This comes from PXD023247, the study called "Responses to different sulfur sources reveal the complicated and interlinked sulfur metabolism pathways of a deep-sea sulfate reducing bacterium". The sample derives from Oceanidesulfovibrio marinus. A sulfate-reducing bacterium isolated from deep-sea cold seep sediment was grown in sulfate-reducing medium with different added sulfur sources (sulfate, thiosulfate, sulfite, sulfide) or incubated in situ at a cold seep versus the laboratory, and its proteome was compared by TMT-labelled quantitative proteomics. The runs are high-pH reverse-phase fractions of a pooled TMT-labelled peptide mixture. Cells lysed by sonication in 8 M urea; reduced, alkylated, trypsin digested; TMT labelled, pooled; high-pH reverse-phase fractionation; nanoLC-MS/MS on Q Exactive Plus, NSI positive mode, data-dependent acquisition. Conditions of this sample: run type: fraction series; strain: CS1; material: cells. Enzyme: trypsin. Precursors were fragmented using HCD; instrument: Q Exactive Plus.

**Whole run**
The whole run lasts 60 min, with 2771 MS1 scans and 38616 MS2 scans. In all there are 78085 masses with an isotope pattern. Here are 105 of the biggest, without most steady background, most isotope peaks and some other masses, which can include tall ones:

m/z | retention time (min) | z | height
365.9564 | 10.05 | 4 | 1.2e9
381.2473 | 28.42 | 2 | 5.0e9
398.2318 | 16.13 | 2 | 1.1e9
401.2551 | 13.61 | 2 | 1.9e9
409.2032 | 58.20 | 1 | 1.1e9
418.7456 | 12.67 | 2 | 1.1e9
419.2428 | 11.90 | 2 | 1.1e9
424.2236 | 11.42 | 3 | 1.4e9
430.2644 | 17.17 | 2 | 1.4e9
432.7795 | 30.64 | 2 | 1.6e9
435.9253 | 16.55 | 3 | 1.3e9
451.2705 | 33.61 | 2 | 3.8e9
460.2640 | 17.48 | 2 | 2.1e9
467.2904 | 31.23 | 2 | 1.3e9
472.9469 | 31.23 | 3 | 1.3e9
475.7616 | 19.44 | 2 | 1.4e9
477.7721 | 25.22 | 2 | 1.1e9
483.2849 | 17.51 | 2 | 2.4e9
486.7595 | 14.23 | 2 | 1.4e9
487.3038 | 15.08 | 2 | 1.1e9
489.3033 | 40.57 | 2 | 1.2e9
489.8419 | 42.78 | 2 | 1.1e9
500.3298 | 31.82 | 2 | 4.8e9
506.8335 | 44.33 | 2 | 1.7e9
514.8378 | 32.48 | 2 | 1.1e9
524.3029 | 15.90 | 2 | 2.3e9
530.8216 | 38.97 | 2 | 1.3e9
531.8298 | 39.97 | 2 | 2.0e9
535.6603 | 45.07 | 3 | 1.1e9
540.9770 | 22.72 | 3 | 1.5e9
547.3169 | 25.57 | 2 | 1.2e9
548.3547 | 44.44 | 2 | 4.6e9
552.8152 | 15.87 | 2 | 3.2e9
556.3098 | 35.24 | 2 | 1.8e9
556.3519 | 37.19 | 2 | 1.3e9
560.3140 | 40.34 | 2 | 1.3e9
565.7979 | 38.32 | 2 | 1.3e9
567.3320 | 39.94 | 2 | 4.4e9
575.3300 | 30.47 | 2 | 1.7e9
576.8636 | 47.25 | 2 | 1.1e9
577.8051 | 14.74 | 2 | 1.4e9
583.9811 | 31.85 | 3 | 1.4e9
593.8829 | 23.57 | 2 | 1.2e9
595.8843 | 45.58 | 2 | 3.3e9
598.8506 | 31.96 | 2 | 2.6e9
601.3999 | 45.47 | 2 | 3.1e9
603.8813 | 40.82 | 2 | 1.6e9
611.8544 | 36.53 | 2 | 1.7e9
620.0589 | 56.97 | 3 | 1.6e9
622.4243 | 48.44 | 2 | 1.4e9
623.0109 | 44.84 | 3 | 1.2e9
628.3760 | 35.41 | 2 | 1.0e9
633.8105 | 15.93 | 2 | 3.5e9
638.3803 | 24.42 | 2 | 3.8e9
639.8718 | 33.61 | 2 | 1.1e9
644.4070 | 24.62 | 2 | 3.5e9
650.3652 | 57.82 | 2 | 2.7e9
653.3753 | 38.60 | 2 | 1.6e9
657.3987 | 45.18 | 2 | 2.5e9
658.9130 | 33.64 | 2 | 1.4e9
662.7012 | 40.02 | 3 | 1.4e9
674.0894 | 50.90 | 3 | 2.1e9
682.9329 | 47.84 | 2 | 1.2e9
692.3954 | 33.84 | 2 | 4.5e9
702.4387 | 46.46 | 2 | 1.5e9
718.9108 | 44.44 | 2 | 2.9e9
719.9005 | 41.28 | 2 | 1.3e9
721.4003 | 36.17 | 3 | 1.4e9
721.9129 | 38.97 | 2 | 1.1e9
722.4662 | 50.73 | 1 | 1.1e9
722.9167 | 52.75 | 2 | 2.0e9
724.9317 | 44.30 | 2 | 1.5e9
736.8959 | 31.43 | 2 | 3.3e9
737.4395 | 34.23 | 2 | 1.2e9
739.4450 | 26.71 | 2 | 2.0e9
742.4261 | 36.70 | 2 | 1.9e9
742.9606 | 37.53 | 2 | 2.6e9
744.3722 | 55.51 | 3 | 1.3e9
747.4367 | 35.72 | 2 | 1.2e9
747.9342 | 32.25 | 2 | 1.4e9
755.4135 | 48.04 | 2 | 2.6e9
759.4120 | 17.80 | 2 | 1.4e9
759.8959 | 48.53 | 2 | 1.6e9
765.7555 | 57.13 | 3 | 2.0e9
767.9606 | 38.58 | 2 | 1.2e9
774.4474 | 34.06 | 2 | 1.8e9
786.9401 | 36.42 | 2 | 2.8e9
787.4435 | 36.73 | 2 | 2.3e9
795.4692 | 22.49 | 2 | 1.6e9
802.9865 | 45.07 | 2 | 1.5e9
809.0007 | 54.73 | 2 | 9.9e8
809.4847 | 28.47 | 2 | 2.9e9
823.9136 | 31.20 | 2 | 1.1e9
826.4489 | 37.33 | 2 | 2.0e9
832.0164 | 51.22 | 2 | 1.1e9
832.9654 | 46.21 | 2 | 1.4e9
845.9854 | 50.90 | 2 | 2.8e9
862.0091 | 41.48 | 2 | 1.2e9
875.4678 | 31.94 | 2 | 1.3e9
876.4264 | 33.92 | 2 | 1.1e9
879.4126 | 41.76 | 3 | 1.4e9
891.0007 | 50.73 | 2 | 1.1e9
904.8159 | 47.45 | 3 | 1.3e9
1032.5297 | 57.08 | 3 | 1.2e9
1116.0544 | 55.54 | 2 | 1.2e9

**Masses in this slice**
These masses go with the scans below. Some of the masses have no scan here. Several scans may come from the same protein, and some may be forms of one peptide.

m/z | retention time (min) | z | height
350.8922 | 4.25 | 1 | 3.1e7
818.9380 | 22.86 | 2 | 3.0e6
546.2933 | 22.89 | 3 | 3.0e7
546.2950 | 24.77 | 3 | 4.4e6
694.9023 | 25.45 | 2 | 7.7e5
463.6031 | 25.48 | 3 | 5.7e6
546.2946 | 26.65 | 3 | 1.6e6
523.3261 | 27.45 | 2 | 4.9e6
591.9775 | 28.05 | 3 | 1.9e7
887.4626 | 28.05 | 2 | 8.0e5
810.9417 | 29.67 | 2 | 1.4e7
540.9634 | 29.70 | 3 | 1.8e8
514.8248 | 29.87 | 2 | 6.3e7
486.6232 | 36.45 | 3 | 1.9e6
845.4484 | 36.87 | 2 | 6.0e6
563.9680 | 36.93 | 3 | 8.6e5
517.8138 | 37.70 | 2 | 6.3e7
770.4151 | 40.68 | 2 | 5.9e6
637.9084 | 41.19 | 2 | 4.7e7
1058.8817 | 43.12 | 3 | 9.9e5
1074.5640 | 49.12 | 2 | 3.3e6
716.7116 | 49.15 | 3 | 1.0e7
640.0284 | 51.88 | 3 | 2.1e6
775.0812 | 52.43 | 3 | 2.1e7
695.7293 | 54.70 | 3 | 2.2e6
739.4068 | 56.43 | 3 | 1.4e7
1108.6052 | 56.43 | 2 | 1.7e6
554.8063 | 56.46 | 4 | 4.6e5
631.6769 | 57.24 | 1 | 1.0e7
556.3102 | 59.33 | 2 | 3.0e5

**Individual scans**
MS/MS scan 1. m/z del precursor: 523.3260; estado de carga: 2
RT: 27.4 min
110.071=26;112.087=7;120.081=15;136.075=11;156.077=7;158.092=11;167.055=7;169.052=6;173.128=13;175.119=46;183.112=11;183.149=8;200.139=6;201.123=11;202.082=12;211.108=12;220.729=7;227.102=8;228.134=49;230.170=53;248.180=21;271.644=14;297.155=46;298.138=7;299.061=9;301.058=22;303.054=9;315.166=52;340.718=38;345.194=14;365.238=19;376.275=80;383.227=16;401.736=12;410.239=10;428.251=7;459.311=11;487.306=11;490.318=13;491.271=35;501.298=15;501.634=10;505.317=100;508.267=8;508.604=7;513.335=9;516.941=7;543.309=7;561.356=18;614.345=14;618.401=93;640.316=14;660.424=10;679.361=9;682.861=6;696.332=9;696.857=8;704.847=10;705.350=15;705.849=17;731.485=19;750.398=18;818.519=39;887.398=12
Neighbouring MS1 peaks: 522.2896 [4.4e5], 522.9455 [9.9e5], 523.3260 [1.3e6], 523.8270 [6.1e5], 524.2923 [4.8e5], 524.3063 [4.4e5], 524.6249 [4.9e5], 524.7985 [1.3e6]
Fragment assignments:
- 376.275: y1
- 505.317: y2
- 618.401: y3
- 731.485: y4
- 818.519: y5
- 228.134: b2
- 315.166: b3
- 428.251: b4
- 487.306: y2-H2O
- 211.108: b2-NH3
- 297.155: b3-H2O
- 298.138: b3-NH3
- 410.239: b4-H2O
- 200.139: a2
- 173.128: internal-SL-CO
- 183.112: internal-SL-H2O
- 201.123: internal-SL
- 202.082: internal-NS
- 230.170: whole tag
Peptide call: INSLLEK(tmt) (prob. 99%)
Protein: Chaperone protein HtpG (htpG, A0ABX6NKX9)

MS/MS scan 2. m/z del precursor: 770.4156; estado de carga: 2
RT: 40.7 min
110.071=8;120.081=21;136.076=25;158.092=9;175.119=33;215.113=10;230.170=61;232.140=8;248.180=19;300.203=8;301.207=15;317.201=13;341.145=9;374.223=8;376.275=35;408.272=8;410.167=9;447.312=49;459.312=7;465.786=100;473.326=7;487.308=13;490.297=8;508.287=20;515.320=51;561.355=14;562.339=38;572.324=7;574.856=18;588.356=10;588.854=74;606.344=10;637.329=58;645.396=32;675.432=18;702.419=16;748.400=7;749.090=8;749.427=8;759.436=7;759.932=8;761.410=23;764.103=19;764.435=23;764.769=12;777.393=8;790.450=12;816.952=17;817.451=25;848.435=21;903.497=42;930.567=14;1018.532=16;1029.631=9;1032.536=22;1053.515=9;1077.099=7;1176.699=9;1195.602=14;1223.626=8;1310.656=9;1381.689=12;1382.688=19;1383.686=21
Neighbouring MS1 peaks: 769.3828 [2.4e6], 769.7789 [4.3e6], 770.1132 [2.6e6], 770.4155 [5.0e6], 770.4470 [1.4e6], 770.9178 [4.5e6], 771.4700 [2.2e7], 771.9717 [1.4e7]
Fragment assignments:
- 175.119: y1
- 232.140: y2
- 508.287: y4
- 637.329: y5
- 1053.515: y9
- 1223.626: y11
- 317.201: b1
- 374.223: b2
- 487.308: b3
- 588.356: b4
- 903.497: b7
- 1032.536: b8
- 1195.602: b9
- 158.092: y1-NH3
- 215.113: y2-NH3
- 459.312: a3
- 761.410: prec-H2O++
- 136.076: immonium Y
- 230.170: whole tag
Peptide call: (tmt)-SGLTSLDEYIGR (prob. 99%)
Protein: Chaperone protein HtpG (htpG, A0ABX6NKX9)

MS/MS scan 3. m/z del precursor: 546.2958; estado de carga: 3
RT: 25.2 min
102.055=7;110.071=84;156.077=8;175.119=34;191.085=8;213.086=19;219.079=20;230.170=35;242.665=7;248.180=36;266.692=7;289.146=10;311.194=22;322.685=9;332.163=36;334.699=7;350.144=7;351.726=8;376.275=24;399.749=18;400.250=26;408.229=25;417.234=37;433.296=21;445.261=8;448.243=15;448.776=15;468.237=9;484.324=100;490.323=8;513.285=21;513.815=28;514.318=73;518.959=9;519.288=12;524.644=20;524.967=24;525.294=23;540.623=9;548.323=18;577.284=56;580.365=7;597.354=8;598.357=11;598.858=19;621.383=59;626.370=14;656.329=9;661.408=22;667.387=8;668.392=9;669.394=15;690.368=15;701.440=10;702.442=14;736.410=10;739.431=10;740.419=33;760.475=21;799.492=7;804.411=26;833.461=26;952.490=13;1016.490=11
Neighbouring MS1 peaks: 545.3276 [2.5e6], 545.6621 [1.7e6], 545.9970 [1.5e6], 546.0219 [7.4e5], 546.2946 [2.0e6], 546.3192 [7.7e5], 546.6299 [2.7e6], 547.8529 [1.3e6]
Fragment assignments:
- 175.119: y1
- 484.324: y4
- 242.665: y4++
- 621.383: y5
- 311.194: y5++
- 736.410: y6
- 833.461: y7
- 417.234: y7++
- 448.243: b2
- 577.284: b3
- 690.368: b4
- 804.411: b5
- 1016.490: b7
- 408.229: y7-H2O++
- 513.285: b3-CH4SO
- 626.370: b4-CH4SO
- 952.490: b7-CH4SO
- 540.623: prec-NH3+++
- 213.086: internal-PD
- 350.144: internal-PDH
- 102.055: immonium E
- 110.071: immonium H
- 230.170: whole tag
Peptide call: (tmt)-AM(ox)ELNPDHPLVR (prob. 99%)
Protein: Chaperone protein HtpG (htpG, A0ABX6NKX9)

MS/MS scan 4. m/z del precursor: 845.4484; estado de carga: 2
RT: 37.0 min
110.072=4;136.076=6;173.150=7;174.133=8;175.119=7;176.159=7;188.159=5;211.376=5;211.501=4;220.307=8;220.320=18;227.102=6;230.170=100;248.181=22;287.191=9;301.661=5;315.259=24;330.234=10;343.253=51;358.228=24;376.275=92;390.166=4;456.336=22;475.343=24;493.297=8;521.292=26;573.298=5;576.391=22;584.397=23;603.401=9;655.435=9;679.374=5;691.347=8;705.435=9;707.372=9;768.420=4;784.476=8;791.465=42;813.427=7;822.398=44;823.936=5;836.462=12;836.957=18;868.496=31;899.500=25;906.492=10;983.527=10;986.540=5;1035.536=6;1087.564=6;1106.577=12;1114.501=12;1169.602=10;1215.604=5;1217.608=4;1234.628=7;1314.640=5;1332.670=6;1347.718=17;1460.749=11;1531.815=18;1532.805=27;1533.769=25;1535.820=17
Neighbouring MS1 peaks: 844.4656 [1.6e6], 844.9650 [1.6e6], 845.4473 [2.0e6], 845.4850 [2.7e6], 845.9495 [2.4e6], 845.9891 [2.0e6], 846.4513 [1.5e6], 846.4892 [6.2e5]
Fragment assignments:
- 376.275: y1
- 475.343: y2
- 576.391: y3
- 705.435: y4
- 868.496: y5
- 983.527: y6
- 1169.602: y7
- 1332.670: y8
- 287.191: b1
- 358.228: b2
- 521.292: b3
- 707.372: b4
- 822.398: b5
- 1114.501: b7
- 330.234: a2
- 493.297: a3
- 679.374: a4
- 136.076: immonium Y
- 230.170: whole tag
Peptide call: (tmt)-GAYWDYETVK(tmt) (prob. 99%)
Protein: L-glutamate gamma-semialdehyde dehydrogenase (pruA, A0A6P1ZER8)

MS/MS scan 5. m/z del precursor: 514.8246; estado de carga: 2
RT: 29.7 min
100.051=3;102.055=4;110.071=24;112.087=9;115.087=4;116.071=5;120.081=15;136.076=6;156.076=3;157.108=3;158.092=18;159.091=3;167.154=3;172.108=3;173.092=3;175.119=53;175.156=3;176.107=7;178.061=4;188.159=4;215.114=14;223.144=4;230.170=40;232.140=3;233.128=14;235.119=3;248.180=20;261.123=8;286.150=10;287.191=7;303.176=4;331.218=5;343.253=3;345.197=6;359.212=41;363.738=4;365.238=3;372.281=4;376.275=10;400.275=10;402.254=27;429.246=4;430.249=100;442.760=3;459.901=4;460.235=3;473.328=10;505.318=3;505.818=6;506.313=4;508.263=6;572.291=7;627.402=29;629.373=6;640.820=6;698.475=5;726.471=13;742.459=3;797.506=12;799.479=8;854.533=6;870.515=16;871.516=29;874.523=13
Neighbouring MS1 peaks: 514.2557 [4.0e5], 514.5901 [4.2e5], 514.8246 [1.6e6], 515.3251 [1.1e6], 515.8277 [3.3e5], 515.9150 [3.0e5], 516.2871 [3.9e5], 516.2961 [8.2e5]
Fragment assignments:
- 175.119: y1
- 232.140: y2
- 303.176: y3
- 629.373: y6
- 742.459: y7
- 287.191: b1
- 400.275: b2
- 627.402: b4
- 726.471: b5
- 797.506: b6
- 854.533: b7
- 157.108: y1-H2O
- 158.092: y1-NH3
- 215.114: y2-NH3
- 286.150: y3-NH3
- 372.281: a2
- 698.475: a5
- 505.818: prec-H2O++
- 506.313: prec-NH3++
- 112.087: immonium R-NH3
- 230.170: whole tag
Peptide call: (tmt)-GLLNVAGR (prob. 99%)
Protein: L-glutamate gamma-semialdehyde dehydrogenase (pruA, A0A6P1ZER8)

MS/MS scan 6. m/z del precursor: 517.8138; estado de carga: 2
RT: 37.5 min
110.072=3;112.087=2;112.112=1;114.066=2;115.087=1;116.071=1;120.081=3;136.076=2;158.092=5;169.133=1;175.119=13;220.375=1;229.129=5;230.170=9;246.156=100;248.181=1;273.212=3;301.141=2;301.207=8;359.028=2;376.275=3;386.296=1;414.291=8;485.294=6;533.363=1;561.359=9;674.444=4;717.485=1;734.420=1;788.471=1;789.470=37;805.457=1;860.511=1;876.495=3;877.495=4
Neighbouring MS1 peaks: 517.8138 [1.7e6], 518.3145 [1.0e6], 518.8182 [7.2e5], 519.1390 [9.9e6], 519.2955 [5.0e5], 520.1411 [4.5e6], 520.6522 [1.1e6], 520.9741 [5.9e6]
Fragment assignments:
- 175.119: y1
- 246.156: y2
- 734.420: y6
- 301.207: b1
- 414.291: b2
- 561.359: b3
- 674.444: b4
- 789.470: b5
- 860.511: b6
- 158.092: y1-NH3
- 229.129: y2-NH3
- 273.212: a1
- 386.296: a2
- 533.363: a3
- 112.087: immonium R-NH3
- 120.081: immonium F
- 230.170: whole tag
Peptide call: (tmt)-ALFLDAR (prob. 98%)
Protein: Rhodanese (E8L03_02270, A0ABX6NCB8)

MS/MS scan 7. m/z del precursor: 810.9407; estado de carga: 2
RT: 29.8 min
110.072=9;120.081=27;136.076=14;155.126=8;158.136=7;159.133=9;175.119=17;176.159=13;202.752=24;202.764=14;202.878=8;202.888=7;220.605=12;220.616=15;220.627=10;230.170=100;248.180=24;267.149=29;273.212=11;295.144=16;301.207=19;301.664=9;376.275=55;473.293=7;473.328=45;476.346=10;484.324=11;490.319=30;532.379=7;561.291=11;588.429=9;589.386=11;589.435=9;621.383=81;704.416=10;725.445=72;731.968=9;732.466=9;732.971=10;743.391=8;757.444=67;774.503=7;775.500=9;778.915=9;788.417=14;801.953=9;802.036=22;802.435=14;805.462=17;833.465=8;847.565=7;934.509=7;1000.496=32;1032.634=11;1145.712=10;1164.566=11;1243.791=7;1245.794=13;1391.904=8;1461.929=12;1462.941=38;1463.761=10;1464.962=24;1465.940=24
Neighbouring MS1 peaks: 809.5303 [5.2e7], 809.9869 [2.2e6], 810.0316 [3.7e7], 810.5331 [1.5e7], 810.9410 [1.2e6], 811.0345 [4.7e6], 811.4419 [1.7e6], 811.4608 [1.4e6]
Relative to scan 3, this peptide measures about 16.00 Da lighter. The peaks in common include scan 3's y1, y4, y5 and y7. Moved by the same mass: scan 3's b3 to 561.291, b5 to 788.417, b7 to 1000.496.
Fragment assignments:
- 175.119: y1
- 484.324: y4
- 621.383: y5
- 833.465: y7
- 301.207: b1
- 561.291: b3
- 788.417: b5
- 1000.496: b7
- 273.212: a1
- 110.072: immonium H
- 230.170: whole tag
Peptide call: (tmt)-AMELNPDHPLVR (prob. 99%)
Protein: Chaperone protein HtpG (htpG, A0ABX6NKX9)

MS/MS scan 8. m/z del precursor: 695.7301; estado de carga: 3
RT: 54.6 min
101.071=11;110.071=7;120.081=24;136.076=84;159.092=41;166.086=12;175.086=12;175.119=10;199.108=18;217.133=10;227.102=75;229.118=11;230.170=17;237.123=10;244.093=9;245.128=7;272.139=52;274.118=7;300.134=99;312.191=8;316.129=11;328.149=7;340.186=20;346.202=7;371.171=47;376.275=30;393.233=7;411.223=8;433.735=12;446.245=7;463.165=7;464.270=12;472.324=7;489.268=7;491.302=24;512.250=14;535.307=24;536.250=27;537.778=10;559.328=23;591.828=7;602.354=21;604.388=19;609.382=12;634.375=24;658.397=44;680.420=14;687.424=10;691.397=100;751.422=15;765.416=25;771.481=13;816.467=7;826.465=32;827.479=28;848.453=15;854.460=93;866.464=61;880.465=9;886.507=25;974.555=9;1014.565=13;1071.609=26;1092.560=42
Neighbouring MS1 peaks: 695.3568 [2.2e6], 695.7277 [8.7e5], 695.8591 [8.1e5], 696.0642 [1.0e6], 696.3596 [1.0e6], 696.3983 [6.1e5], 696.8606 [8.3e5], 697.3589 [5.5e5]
Fragment assignments:
- 175.119: y1
- 472.324: y4
- 609.382: y5
- 680.420: y6
- 974.555: y8
- 1071.609: y9
- 446.245: b2
- 559.328: b3
- 658.397: b4
- 771.481: b5
- 886.507: b6
- 1014.565: b7
- 591.828: y10-NH3++
- 101.071: immonium Q
- 110.071: immonium H
- 120.081: immonium F
- 230.170: whole tag
Peptide call: (tmt)-SELVLDQPFFAHLALR (prob. 99%)
Protein: Metallopeptidase domain-containing protein (E8L03_08675, A0ABX6NEG5)

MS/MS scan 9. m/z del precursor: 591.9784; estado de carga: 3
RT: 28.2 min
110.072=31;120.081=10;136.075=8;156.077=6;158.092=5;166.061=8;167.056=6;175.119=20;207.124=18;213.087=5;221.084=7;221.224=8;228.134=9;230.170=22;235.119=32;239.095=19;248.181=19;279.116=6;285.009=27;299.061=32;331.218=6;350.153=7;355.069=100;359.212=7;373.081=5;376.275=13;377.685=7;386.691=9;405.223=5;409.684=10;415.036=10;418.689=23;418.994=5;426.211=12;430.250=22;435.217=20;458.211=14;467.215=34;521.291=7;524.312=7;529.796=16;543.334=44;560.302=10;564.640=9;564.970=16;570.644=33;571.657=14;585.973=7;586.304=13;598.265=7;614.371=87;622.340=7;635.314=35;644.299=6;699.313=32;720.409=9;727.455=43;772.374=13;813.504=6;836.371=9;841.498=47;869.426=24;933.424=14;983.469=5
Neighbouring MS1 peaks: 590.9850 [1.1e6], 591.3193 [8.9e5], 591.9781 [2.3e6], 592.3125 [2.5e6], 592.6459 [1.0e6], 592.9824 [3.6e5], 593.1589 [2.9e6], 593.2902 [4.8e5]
Fragment assignments:
- 175.119: y1
- 598.265: y4
- 699.313: y5
- 836.371: y6
- 418.689: y6++
- 933.424: y7
- 467.215: y7++
- 359.212: b1
- 430.250: b2
- 543.334: b3
- 614.371: b4
- 727.455: b5
- 841.498: b6
- 158.092: y1-NH3
- 405.223: y3-CH4SO
- 635.314: y5-CH4SO
- 772.374: y6-CH4SO
- 386.691: y6-CH4SO++
- 409.684: y6-H2O++
- 869.426: y7-CH4SO
- 435.217: y7-CH4SO++
- 458.211: y7-H2O++
- 983.469: y8-CH4SO
- 529.796: b8-NH3++
- 331.218: a1
- 813.504: a6
- 570.644: prec-CH4SO+++
- 585.973: prec-H2O+++
- 586.304: prec-NH3+++
- 207.124: internal-PH-CO
- 228.134: internal-LN
- 235.119: internal-PH
- 110.072: immonium H
- 120.081: immonium F
- 230.170: whole tag
Peptide call: (tmt)-EAIALNPHTEM(ox)FR (prob. 99%)
Protein: Chaperone protein HtpG (htpG, A0ABX6NKX9)

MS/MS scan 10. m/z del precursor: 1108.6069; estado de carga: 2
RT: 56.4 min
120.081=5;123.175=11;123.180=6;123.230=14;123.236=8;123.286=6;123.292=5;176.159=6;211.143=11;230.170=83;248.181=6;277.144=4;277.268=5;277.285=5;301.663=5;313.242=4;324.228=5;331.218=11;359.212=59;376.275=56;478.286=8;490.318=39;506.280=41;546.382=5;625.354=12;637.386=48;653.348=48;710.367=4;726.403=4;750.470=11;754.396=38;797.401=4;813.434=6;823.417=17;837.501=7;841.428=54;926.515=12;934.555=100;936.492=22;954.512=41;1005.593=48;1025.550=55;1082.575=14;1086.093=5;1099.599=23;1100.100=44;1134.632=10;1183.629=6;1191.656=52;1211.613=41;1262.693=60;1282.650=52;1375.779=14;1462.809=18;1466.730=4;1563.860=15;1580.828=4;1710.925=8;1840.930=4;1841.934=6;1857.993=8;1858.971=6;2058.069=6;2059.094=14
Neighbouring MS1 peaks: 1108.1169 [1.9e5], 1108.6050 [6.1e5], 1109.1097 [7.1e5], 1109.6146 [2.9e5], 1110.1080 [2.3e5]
Fragment assignments:
- 376.275: y1
- 490.318: y2
- 637.386: y3
- 750.470: y4
- 837.501: y5
- 934.555: y6
- 1005.593: y7
- 1134.632: y8
- 1191.656: y9
- 1262.693: y10
- 1375.779: y11
- 1462.809: y12
- 1563.860: y13
- 1710.925: y14
- 1857.993: y15
- 359.212: b1
- 506.280: b2
- 653.348: b3
- 754.396: b4
- 841.428: b5
- 954.512: b6
- 1025.550: b7
- 1082.575: b8
- 1211.613: b9
- 1282.650: b10
- 1466.730: b12
- 1840.930: b15
- 823.417: b5-H2O
- 331.218: a1
- 478.286: a2
- 625.354: a3
- 726.403: a4
- 813.434: a5
- 926.515: a6
- 1099.599: prec-H2O++
- 120.081: immonium F
- 230.170: whole tag
- 1100.100: prec-H2O++ iso1
- 1841.934: b15 iso1
Peptide call: (tmt)-EFFTSIAGEAPSIFNK(tmt) (prob. 99%)
Protein: L-glutamate gamma-semialdehyde dehydrogenase (pruA, A0A6P1ZER8)

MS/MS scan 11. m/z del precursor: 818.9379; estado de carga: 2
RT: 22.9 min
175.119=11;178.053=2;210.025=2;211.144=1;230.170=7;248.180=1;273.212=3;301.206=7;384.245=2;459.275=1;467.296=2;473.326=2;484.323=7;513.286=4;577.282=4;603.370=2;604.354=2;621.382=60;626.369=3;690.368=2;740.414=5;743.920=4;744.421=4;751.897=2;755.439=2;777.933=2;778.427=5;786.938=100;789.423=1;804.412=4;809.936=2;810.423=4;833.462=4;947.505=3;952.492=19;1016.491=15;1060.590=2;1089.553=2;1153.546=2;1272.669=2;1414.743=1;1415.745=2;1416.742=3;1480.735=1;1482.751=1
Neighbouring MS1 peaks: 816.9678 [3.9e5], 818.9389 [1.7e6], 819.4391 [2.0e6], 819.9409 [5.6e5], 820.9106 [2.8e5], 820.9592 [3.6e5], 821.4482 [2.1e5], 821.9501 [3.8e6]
The same neutral mass as scan 3, in a different charge state, but 2 min earlier. The peaks in common include scan 3's b3, b4, b5, b7, y1, y4, y5 and y7.
Fragment assignments:
- 175.119: y1
- 484.323: y4
- 621.382: y5
- 833.462: y7
- 947.505: y8
- 1060.590: y9
- 301.206: b1
- 577.282: b3
- 690.368: b4
- 804.412: b5
- 1016.491: b7
- 1153.546: b8
- 467.296: y4-NH3
- 604.354: y5-NH3
- 1272.669: y11-CH4SO
- 384.245: b2-CH4SO
- 513.286: b3-CH4SO
- 626.369: b4-CH4SO
- 740.414: b5-CH4SO
- 952.492: b7-CH4SO
- 1089.553: b8-CH4SO
- 273.212: a1
- 786.938: prec-CH4SO++
- 809.936: prec-H2O++
- 810.423: prec-NH3++
- 211.144: internal-PL
- 230.170: whole tag
Peptide call: (tmt)-AM(ox)ELNPDHPLVR (prob. 99%)
Protein: Chaperone protein HtpG (htpG, A0ABX6NKX9)

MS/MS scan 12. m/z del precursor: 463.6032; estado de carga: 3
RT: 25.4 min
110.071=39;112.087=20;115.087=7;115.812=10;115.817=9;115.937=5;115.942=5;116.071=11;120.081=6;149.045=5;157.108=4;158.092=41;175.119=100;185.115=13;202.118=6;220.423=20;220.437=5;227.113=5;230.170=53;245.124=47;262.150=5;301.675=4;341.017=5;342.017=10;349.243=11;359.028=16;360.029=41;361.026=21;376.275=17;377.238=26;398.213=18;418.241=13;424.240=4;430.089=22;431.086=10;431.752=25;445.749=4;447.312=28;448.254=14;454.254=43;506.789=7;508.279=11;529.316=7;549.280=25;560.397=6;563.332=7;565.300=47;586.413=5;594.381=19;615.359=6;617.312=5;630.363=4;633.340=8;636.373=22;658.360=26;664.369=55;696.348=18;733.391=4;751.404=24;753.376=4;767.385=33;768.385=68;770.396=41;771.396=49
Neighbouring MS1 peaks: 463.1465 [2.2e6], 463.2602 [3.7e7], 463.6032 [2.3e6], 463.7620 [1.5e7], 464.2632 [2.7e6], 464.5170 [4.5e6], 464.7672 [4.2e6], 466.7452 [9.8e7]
Fragment assignments:
- 376.275: y1
- 447.312: y2
- 594.381: y3
- 529.316: b3
- 658.360: b4
- 398.213: b5++
- 506.789: y7-H2O++
- 630.363: a4
- 110.071: immonium H
- 120.081: immonium F
- 230.170: whole tag
Peptide call: (tmt)-EGLEHFAK(tmt) (prob. 90%)
Protein: Uncharacterized protein (DQK91_13620, A0A6P1ZGR8)

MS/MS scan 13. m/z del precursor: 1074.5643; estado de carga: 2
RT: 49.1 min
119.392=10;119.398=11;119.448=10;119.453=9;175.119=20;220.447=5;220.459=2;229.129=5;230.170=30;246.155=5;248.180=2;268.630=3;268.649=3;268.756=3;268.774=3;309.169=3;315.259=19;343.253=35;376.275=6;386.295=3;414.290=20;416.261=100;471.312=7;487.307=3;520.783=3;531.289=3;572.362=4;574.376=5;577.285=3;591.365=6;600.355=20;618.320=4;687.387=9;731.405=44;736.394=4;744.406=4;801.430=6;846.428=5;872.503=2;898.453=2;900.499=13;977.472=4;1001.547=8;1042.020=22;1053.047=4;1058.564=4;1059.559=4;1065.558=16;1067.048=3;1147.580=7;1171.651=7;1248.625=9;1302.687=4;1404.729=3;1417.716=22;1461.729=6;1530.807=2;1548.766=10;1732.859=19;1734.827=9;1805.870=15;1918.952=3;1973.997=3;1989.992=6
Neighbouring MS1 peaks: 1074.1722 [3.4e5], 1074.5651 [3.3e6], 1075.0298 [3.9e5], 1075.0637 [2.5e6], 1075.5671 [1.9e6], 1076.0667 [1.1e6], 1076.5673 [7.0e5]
Fragment assignments:
- 175.119: y1
- 246.155: y2
- 416.261: y4
- 531.289: y5
- 618.320: y6
- 731.405: y7
- 846.428: y8
- 977.472: y9
- 1147.580: y11
- 1248.625: y12
- 1461.729: y15
- 1548.766: y16
- 1734.827: y18
- 1805.870: y19
- 343.253: b1
- 414.290: b2
- 471.312: b3
- 600.355: b4
- 687.387: b5
- 744.406: b6
- 801.430: b7
- 900.499: b8
- 1001.547: b9
- 1058.564: b10
- 1171.651: b11
- 1302.687: b12
- 1417.716: b13
- 1530.807: b14
- 1732.859: b16
- 1973.997: b19
- 229.129: y2-NH3
- 315.259: a1
- 386.295: a2
- 572.362: a4
- 872.503: a8
- 1065.558: prec-H2O++
- 230.170: whole tag
- 1059.559: b10 iso1
Peptide call: (tmt)-IAGESGGVTGLMDLSDGIAR (prob. 99%)
Protein: Thiamine-monophosphate kinase (thiL, A0A6P1ZH12)

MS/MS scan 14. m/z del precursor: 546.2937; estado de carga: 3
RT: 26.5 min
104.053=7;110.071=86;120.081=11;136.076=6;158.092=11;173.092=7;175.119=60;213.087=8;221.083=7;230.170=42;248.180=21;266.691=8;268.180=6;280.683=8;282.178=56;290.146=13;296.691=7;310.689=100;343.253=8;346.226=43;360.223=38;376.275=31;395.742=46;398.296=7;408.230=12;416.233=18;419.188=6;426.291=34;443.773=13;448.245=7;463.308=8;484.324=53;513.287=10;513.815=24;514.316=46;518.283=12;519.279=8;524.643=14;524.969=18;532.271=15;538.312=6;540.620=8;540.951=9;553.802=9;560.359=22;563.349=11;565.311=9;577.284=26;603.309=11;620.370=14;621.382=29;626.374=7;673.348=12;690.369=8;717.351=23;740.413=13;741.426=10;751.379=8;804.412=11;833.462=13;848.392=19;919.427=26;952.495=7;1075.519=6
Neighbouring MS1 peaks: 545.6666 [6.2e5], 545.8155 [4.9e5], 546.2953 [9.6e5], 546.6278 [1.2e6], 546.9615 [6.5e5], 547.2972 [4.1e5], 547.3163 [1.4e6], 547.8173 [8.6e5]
Same neutral mass as scan 11, in a different charge state, but 4 min later. Recurring here: that scan's b3, b4, b5, y1, y4, y5 and y7.
Fragment assignments:
- 175.119: y1
- 484.324: y4
- 621.382: y5
- 833.462: y7
- 448.245: b2
- 577.284: b3
- 690.369: b4
- 804.412: b5
- 158.092: y1-NH3
- 408.230: y7-H2O++
- 513.287: b3-CH4SO
- 626.374: b4-CH4SO
- 740.413: b5-CH4SO
- 952.495: b7-CH4SO
- 673.348: b10-H2O++
- 540.620: prec-NH3+++
- 104.053: immonium M
- 110.071: immonium H
- 230.170: whole tag
- 540.951: prec-NH3+++ iso1
Peptide call: (tmt)-AM(ox)ELNPDHPLVR (prob. 99%)
Protein: Chaperone protein HtpG (htpG, A0ABX6NKX9)

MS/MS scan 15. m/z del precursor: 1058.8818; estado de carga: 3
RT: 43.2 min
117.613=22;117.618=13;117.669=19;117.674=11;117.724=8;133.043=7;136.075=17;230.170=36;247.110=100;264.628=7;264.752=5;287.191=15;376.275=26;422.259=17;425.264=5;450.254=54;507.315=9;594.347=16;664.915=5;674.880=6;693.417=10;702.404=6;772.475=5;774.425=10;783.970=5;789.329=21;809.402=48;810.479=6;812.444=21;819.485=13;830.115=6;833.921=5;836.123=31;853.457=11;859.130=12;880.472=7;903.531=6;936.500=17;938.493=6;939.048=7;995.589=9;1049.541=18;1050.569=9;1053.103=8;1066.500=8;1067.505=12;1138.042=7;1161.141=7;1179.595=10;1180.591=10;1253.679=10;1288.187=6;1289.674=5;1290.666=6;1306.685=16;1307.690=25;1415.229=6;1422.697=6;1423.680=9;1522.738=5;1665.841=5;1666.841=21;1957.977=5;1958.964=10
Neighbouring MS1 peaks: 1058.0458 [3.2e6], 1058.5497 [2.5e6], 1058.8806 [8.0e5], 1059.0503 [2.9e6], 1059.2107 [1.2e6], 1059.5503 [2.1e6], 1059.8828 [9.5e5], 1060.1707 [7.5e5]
Fragment assignments:
- 247.110: y2
- 664.915: b8++
- 783.970: b10++
- 819.485: b11++
- 903.531: b13++
- 939.048: b14++
- 995.589: b15++
- 1053.103: b16++
- 1161.141: b18++
- 1253.679: b20++
- 1415.229: b22++
- 810.479: b11-H2O++
- 133.043: immonium C(cam)
- 136.075: immonium Y
- 230.170: whole tag
Peptide call: (tmt)-K(tmt)EGTILVEHTAPAALDTDNAC(cam)YVPM (prob. 90%)
Protein: L-glutamate gamma-semialdehyde dehydrogenase (pruA, A0A6P1ZER8)

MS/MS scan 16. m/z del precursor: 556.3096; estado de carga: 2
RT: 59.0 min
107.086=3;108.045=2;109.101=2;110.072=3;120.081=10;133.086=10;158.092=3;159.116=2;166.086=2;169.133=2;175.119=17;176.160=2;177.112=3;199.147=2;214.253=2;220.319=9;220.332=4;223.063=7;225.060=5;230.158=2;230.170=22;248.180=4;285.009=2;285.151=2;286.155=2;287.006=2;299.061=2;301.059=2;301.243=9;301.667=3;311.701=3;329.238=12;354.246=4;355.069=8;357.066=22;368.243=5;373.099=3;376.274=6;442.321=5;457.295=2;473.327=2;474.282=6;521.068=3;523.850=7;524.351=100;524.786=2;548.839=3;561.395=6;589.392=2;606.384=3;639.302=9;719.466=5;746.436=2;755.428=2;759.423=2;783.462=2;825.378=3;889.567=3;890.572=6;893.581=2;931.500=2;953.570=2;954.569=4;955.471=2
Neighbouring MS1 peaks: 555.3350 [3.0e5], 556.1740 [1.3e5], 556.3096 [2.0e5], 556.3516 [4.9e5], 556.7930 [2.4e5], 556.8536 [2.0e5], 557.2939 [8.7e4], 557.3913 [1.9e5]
Fragment assignments: none made
Peptide call: not identified

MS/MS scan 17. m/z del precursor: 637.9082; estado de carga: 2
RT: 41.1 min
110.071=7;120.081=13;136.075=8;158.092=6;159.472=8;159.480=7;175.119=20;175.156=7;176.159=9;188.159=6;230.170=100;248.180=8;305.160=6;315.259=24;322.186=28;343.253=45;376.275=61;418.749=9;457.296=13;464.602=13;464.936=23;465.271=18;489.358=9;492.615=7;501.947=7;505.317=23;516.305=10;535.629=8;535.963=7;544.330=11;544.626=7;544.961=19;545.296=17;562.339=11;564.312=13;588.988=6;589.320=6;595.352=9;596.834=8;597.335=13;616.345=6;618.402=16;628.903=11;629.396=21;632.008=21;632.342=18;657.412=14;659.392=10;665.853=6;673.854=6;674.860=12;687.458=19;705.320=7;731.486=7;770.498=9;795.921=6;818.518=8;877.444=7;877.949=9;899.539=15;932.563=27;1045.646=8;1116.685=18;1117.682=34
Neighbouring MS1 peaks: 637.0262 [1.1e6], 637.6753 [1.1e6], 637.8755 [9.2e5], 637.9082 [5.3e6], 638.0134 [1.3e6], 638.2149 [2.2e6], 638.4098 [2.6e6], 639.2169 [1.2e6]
Relative to scan 1, the neutral mass is about 229.16 Da heavier. Shared peaks include that scan's y1, y2, y3, y4 and y5. Moved by the same mass: that scan's b2 to 457.296, b3 to 544.330, b4 to 657.412.
Fragment assignments:
- 376.275: y1
- 505.317: y2
- 618.402: y3
- 731.486: y4
- 818.518: y5
- 932.563: y6
- 343.253: b1
- 457.296: b2
- 544.330: b3
- 657.412: b4
- 770.498: b5
- 899.539: b6
- 315.259: a1
- 628.903: prec-H2O++
- 629.396: prec-NH3++
- 230.170: whole tag
Peptide call: (tmt)-INSLLEK(tmt) (prob. 99%)
Protein: Chaperone protein HtpG (htpG, A0ABX6NKX9)

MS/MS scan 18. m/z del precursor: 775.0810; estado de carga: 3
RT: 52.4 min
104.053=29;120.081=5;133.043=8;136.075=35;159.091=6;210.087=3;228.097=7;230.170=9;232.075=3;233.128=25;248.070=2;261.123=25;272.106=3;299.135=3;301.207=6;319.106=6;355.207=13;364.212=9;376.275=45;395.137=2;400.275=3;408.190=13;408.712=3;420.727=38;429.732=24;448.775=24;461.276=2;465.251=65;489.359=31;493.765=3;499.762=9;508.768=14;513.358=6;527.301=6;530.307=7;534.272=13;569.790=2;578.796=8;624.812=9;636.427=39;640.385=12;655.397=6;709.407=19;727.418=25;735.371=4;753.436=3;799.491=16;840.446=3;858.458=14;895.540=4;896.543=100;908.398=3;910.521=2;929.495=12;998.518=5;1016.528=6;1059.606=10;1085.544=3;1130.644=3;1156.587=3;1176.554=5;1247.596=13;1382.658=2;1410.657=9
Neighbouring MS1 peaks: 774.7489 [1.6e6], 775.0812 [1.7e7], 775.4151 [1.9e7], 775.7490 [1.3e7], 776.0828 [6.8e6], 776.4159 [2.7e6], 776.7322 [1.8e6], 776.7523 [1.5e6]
Fragment assignments: none made
Peptide call: no peptide assigned

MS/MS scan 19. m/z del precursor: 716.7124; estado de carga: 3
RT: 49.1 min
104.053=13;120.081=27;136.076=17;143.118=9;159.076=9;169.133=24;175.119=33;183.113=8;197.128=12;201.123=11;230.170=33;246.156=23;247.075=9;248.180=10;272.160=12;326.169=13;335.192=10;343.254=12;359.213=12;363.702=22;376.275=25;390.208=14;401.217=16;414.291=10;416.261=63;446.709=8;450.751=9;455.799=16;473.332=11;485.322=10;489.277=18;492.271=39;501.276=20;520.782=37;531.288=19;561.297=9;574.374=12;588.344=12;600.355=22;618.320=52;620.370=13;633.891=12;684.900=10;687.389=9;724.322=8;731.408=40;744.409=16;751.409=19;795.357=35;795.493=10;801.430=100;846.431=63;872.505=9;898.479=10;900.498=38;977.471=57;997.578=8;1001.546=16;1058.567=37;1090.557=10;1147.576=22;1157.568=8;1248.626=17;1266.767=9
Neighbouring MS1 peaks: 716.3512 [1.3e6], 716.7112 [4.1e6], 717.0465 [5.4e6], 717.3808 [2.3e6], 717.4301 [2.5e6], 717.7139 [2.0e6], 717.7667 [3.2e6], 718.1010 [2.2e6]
Same neutral mass as scan 13, in a different charge state and at about the same time. The peaks in common include that scan's y4, y5, y6, y7, y8, y9, y11 and y12.
Fragment assignments:
- 175.119: y1
- 246.156: y2
- 416.261: y4
- 531.288: y5
- 618.320: y6
- 731.408: y7
- 846.431: y8
- 977.471: y9
- 1090.557: y10
- 1147.576: y11
- 1248.626: y12
- 343.254: b1
- 414.291: b2
- 600.355: b4
- 687.389: b5
- 744.409: b6
- 801.430: b7
- 900.498: b8
- 1001.546: b9
- 1058.567: b10
- 872.505: a8
- 159.076: internal-TG
- 183.113: internal-VT-H2O
- 201.123: internal-VT
- 247.075: internal-MD
- 272.160: internal-TGL
- 104.053: immonium M
- 230.170: whole tag
Peptide call: (tmt)-IAGESGGVTGLMDLSDGIAR (prob. 99%)
Protein: Thiamine-monophosphate kinase (thiL, A0A6P1ZH12)

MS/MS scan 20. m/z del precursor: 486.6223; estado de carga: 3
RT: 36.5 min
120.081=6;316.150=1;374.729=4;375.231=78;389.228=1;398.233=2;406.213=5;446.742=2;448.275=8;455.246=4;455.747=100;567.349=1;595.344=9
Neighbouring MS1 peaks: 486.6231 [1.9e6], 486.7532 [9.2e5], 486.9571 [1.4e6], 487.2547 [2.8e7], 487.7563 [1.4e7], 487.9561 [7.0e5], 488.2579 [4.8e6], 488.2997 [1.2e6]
Fragment assignments: none made
Peptide call: (tmt)-ETLQENILIR (prob. 60%); something else (prob. 40%)
Protein: Chaperone protein HtpG (htpG, A0ABX6NKX9), if the peptide is right

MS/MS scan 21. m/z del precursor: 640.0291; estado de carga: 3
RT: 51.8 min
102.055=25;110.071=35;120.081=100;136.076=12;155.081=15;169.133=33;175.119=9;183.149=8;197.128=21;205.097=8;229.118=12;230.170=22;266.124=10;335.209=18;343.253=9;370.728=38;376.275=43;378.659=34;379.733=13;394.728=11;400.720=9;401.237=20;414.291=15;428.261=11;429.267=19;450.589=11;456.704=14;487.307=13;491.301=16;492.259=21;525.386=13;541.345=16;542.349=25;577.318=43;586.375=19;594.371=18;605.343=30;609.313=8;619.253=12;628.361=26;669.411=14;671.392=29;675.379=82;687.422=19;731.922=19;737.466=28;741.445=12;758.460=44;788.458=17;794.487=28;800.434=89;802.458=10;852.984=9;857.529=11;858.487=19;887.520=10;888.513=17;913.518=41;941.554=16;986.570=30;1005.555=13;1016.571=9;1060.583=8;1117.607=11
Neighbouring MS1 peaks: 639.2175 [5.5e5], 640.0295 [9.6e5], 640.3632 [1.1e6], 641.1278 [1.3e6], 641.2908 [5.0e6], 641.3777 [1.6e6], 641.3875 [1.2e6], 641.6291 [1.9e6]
Fragment assignments:
- 175.119: y1
- 492.259: y4
- 605.343: y5
- 401.237: y7++
- 858.487: y8
- 1005.555: y9
- 343.253: b1
- 414.291: b2
- 542.349: b3
- 671.392: b4
- 800.434: b5
- 913.518: b6
- 1060.583: b7
- 1117.607: b8
- 428.261: y4-CH4SO
- 541.345: y5-CH4SO
- 737.466: y7-CH4SO
- 794.487: y8-CH4SO
- 941.554: y9-CH4SO
- 102.055: immonium E
- 120.081: immonium F
- 230.170: whole tag
Peptide call: (tmt)-IAQEEIFGPVLAVM(ox)R (prob. 99%)
Protein: L-glutamate gamma-semialdehyde dehydrogenase (pruA, A0A6P1ZER8)

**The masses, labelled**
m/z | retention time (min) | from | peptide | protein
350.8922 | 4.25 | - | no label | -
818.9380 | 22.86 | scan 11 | (tmt)-AM(ox)ELNPDHPLVR | htpG
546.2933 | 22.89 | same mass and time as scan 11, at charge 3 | (tmt)-AM(ox)ELNPDHPLVR | htpG
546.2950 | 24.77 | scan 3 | (tmt)-AM(ox)ELNPDHPLVR | htpG
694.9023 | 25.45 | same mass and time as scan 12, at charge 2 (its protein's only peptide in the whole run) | (tmt)-EGLEHFAK(tmt) | Uncharacterized protein (A0A6P1ZGR8) (rests on one peptide)
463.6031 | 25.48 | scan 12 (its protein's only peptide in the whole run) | (tmt)-EGLEHFAK(tmt) | Uncharacterized protein (A0A6P1ZGR8) (rests on one peptide)
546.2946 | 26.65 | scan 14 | (tmt)-AM(ox)ELNPDHPLVR | htpG
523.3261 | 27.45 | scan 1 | INSLLEK(tmt) | htpG
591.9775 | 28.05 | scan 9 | (tmt)-EAIALNPHTEM(ox)FR | htpG
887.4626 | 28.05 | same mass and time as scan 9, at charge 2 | (tmt)-EAIALNPHTEM(ox)FR | htpG
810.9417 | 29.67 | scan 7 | (tmt)-AMELNPDHPLVR | htpG
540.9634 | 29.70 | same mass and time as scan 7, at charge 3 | (tmt)-AMELNPDHPLVR | htpG
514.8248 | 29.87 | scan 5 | (tmt)-GLLNVAGR | pruA
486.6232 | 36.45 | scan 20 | (tmt)-ETLQENILIR (uncertain) | htpG, if the peptide is right
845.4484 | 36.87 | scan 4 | (tmt)-GAYWDYETVK(tmt) | pruA
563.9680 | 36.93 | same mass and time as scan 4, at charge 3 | (tmt)-GAYWDYETVK(tmt) | pruA
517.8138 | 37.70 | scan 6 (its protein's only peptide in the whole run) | (tmt)-ALFLDAR | Rhodanese (A0ABX6NCB8) (rests on one peptide)
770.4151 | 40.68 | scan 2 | (tmt)-SGLTSLDEYIGR | htpG
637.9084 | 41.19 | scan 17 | (tmt)-INSLLEK(tmt) | htpG
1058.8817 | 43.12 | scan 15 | (tmt)-K(tmt)EGTILVEHTAPAALDTDNAC(cam)YVPM | pruA
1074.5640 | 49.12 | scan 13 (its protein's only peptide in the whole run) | (tmt)-IAGESGGVTGLMDLSDGIAR | thiL (rests on one peptide)
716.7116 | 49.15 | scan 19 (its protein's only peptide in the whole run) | (tmt)-IAGESGGVTGLMDLSDGIAR | thiL (rests on one peptide)
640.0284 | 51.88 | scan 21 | (tmt)-IAQEEIFGPVLAVM(ox)R | pruA
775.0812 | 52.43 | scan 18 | no label | -
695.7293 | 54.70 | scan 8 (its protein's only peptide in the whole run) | (tmt)-SELVLDQPFFAHLALR | Metallopeptidase domain-containing protein (A0ABX6NEG5) (rests on one peptide)
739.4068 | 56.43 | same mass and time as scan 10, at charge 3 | (tmt)-EFFTSIAGEAPSIFNK(tmt) | pruA
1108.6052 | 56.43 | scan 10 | (tmt)-EFFTSIAGEAPSIFNK(tmt) | pruA
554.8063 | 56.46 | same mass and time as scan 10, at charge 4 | (tmt)-EFFTSIAGEAPSIFNK(tmt) | pruA
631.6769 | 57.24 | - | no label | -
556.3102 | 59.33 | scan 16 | no label | -

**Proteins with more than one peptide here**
- Scans 1, 2, 3, 7, 9, 11, 14 and 17: 4 peptides of Chaperone protein HtpG (htpG, A0ABX6NKX9). These scans cover residues 411-422, 439-451, 575-586 and 629-635 of its 646 residues. Scan 20 may belong here too.
- Scans 4, 5, 10, 15 and 21: 5 peptides of L-glutamate gamma-semialdehyde dehydrogenase (pruA, A0A6P1ZER8). These scans cover residues 16-31, 307-316, 395-402, 848-872 and 884-898 of its 1002 residues.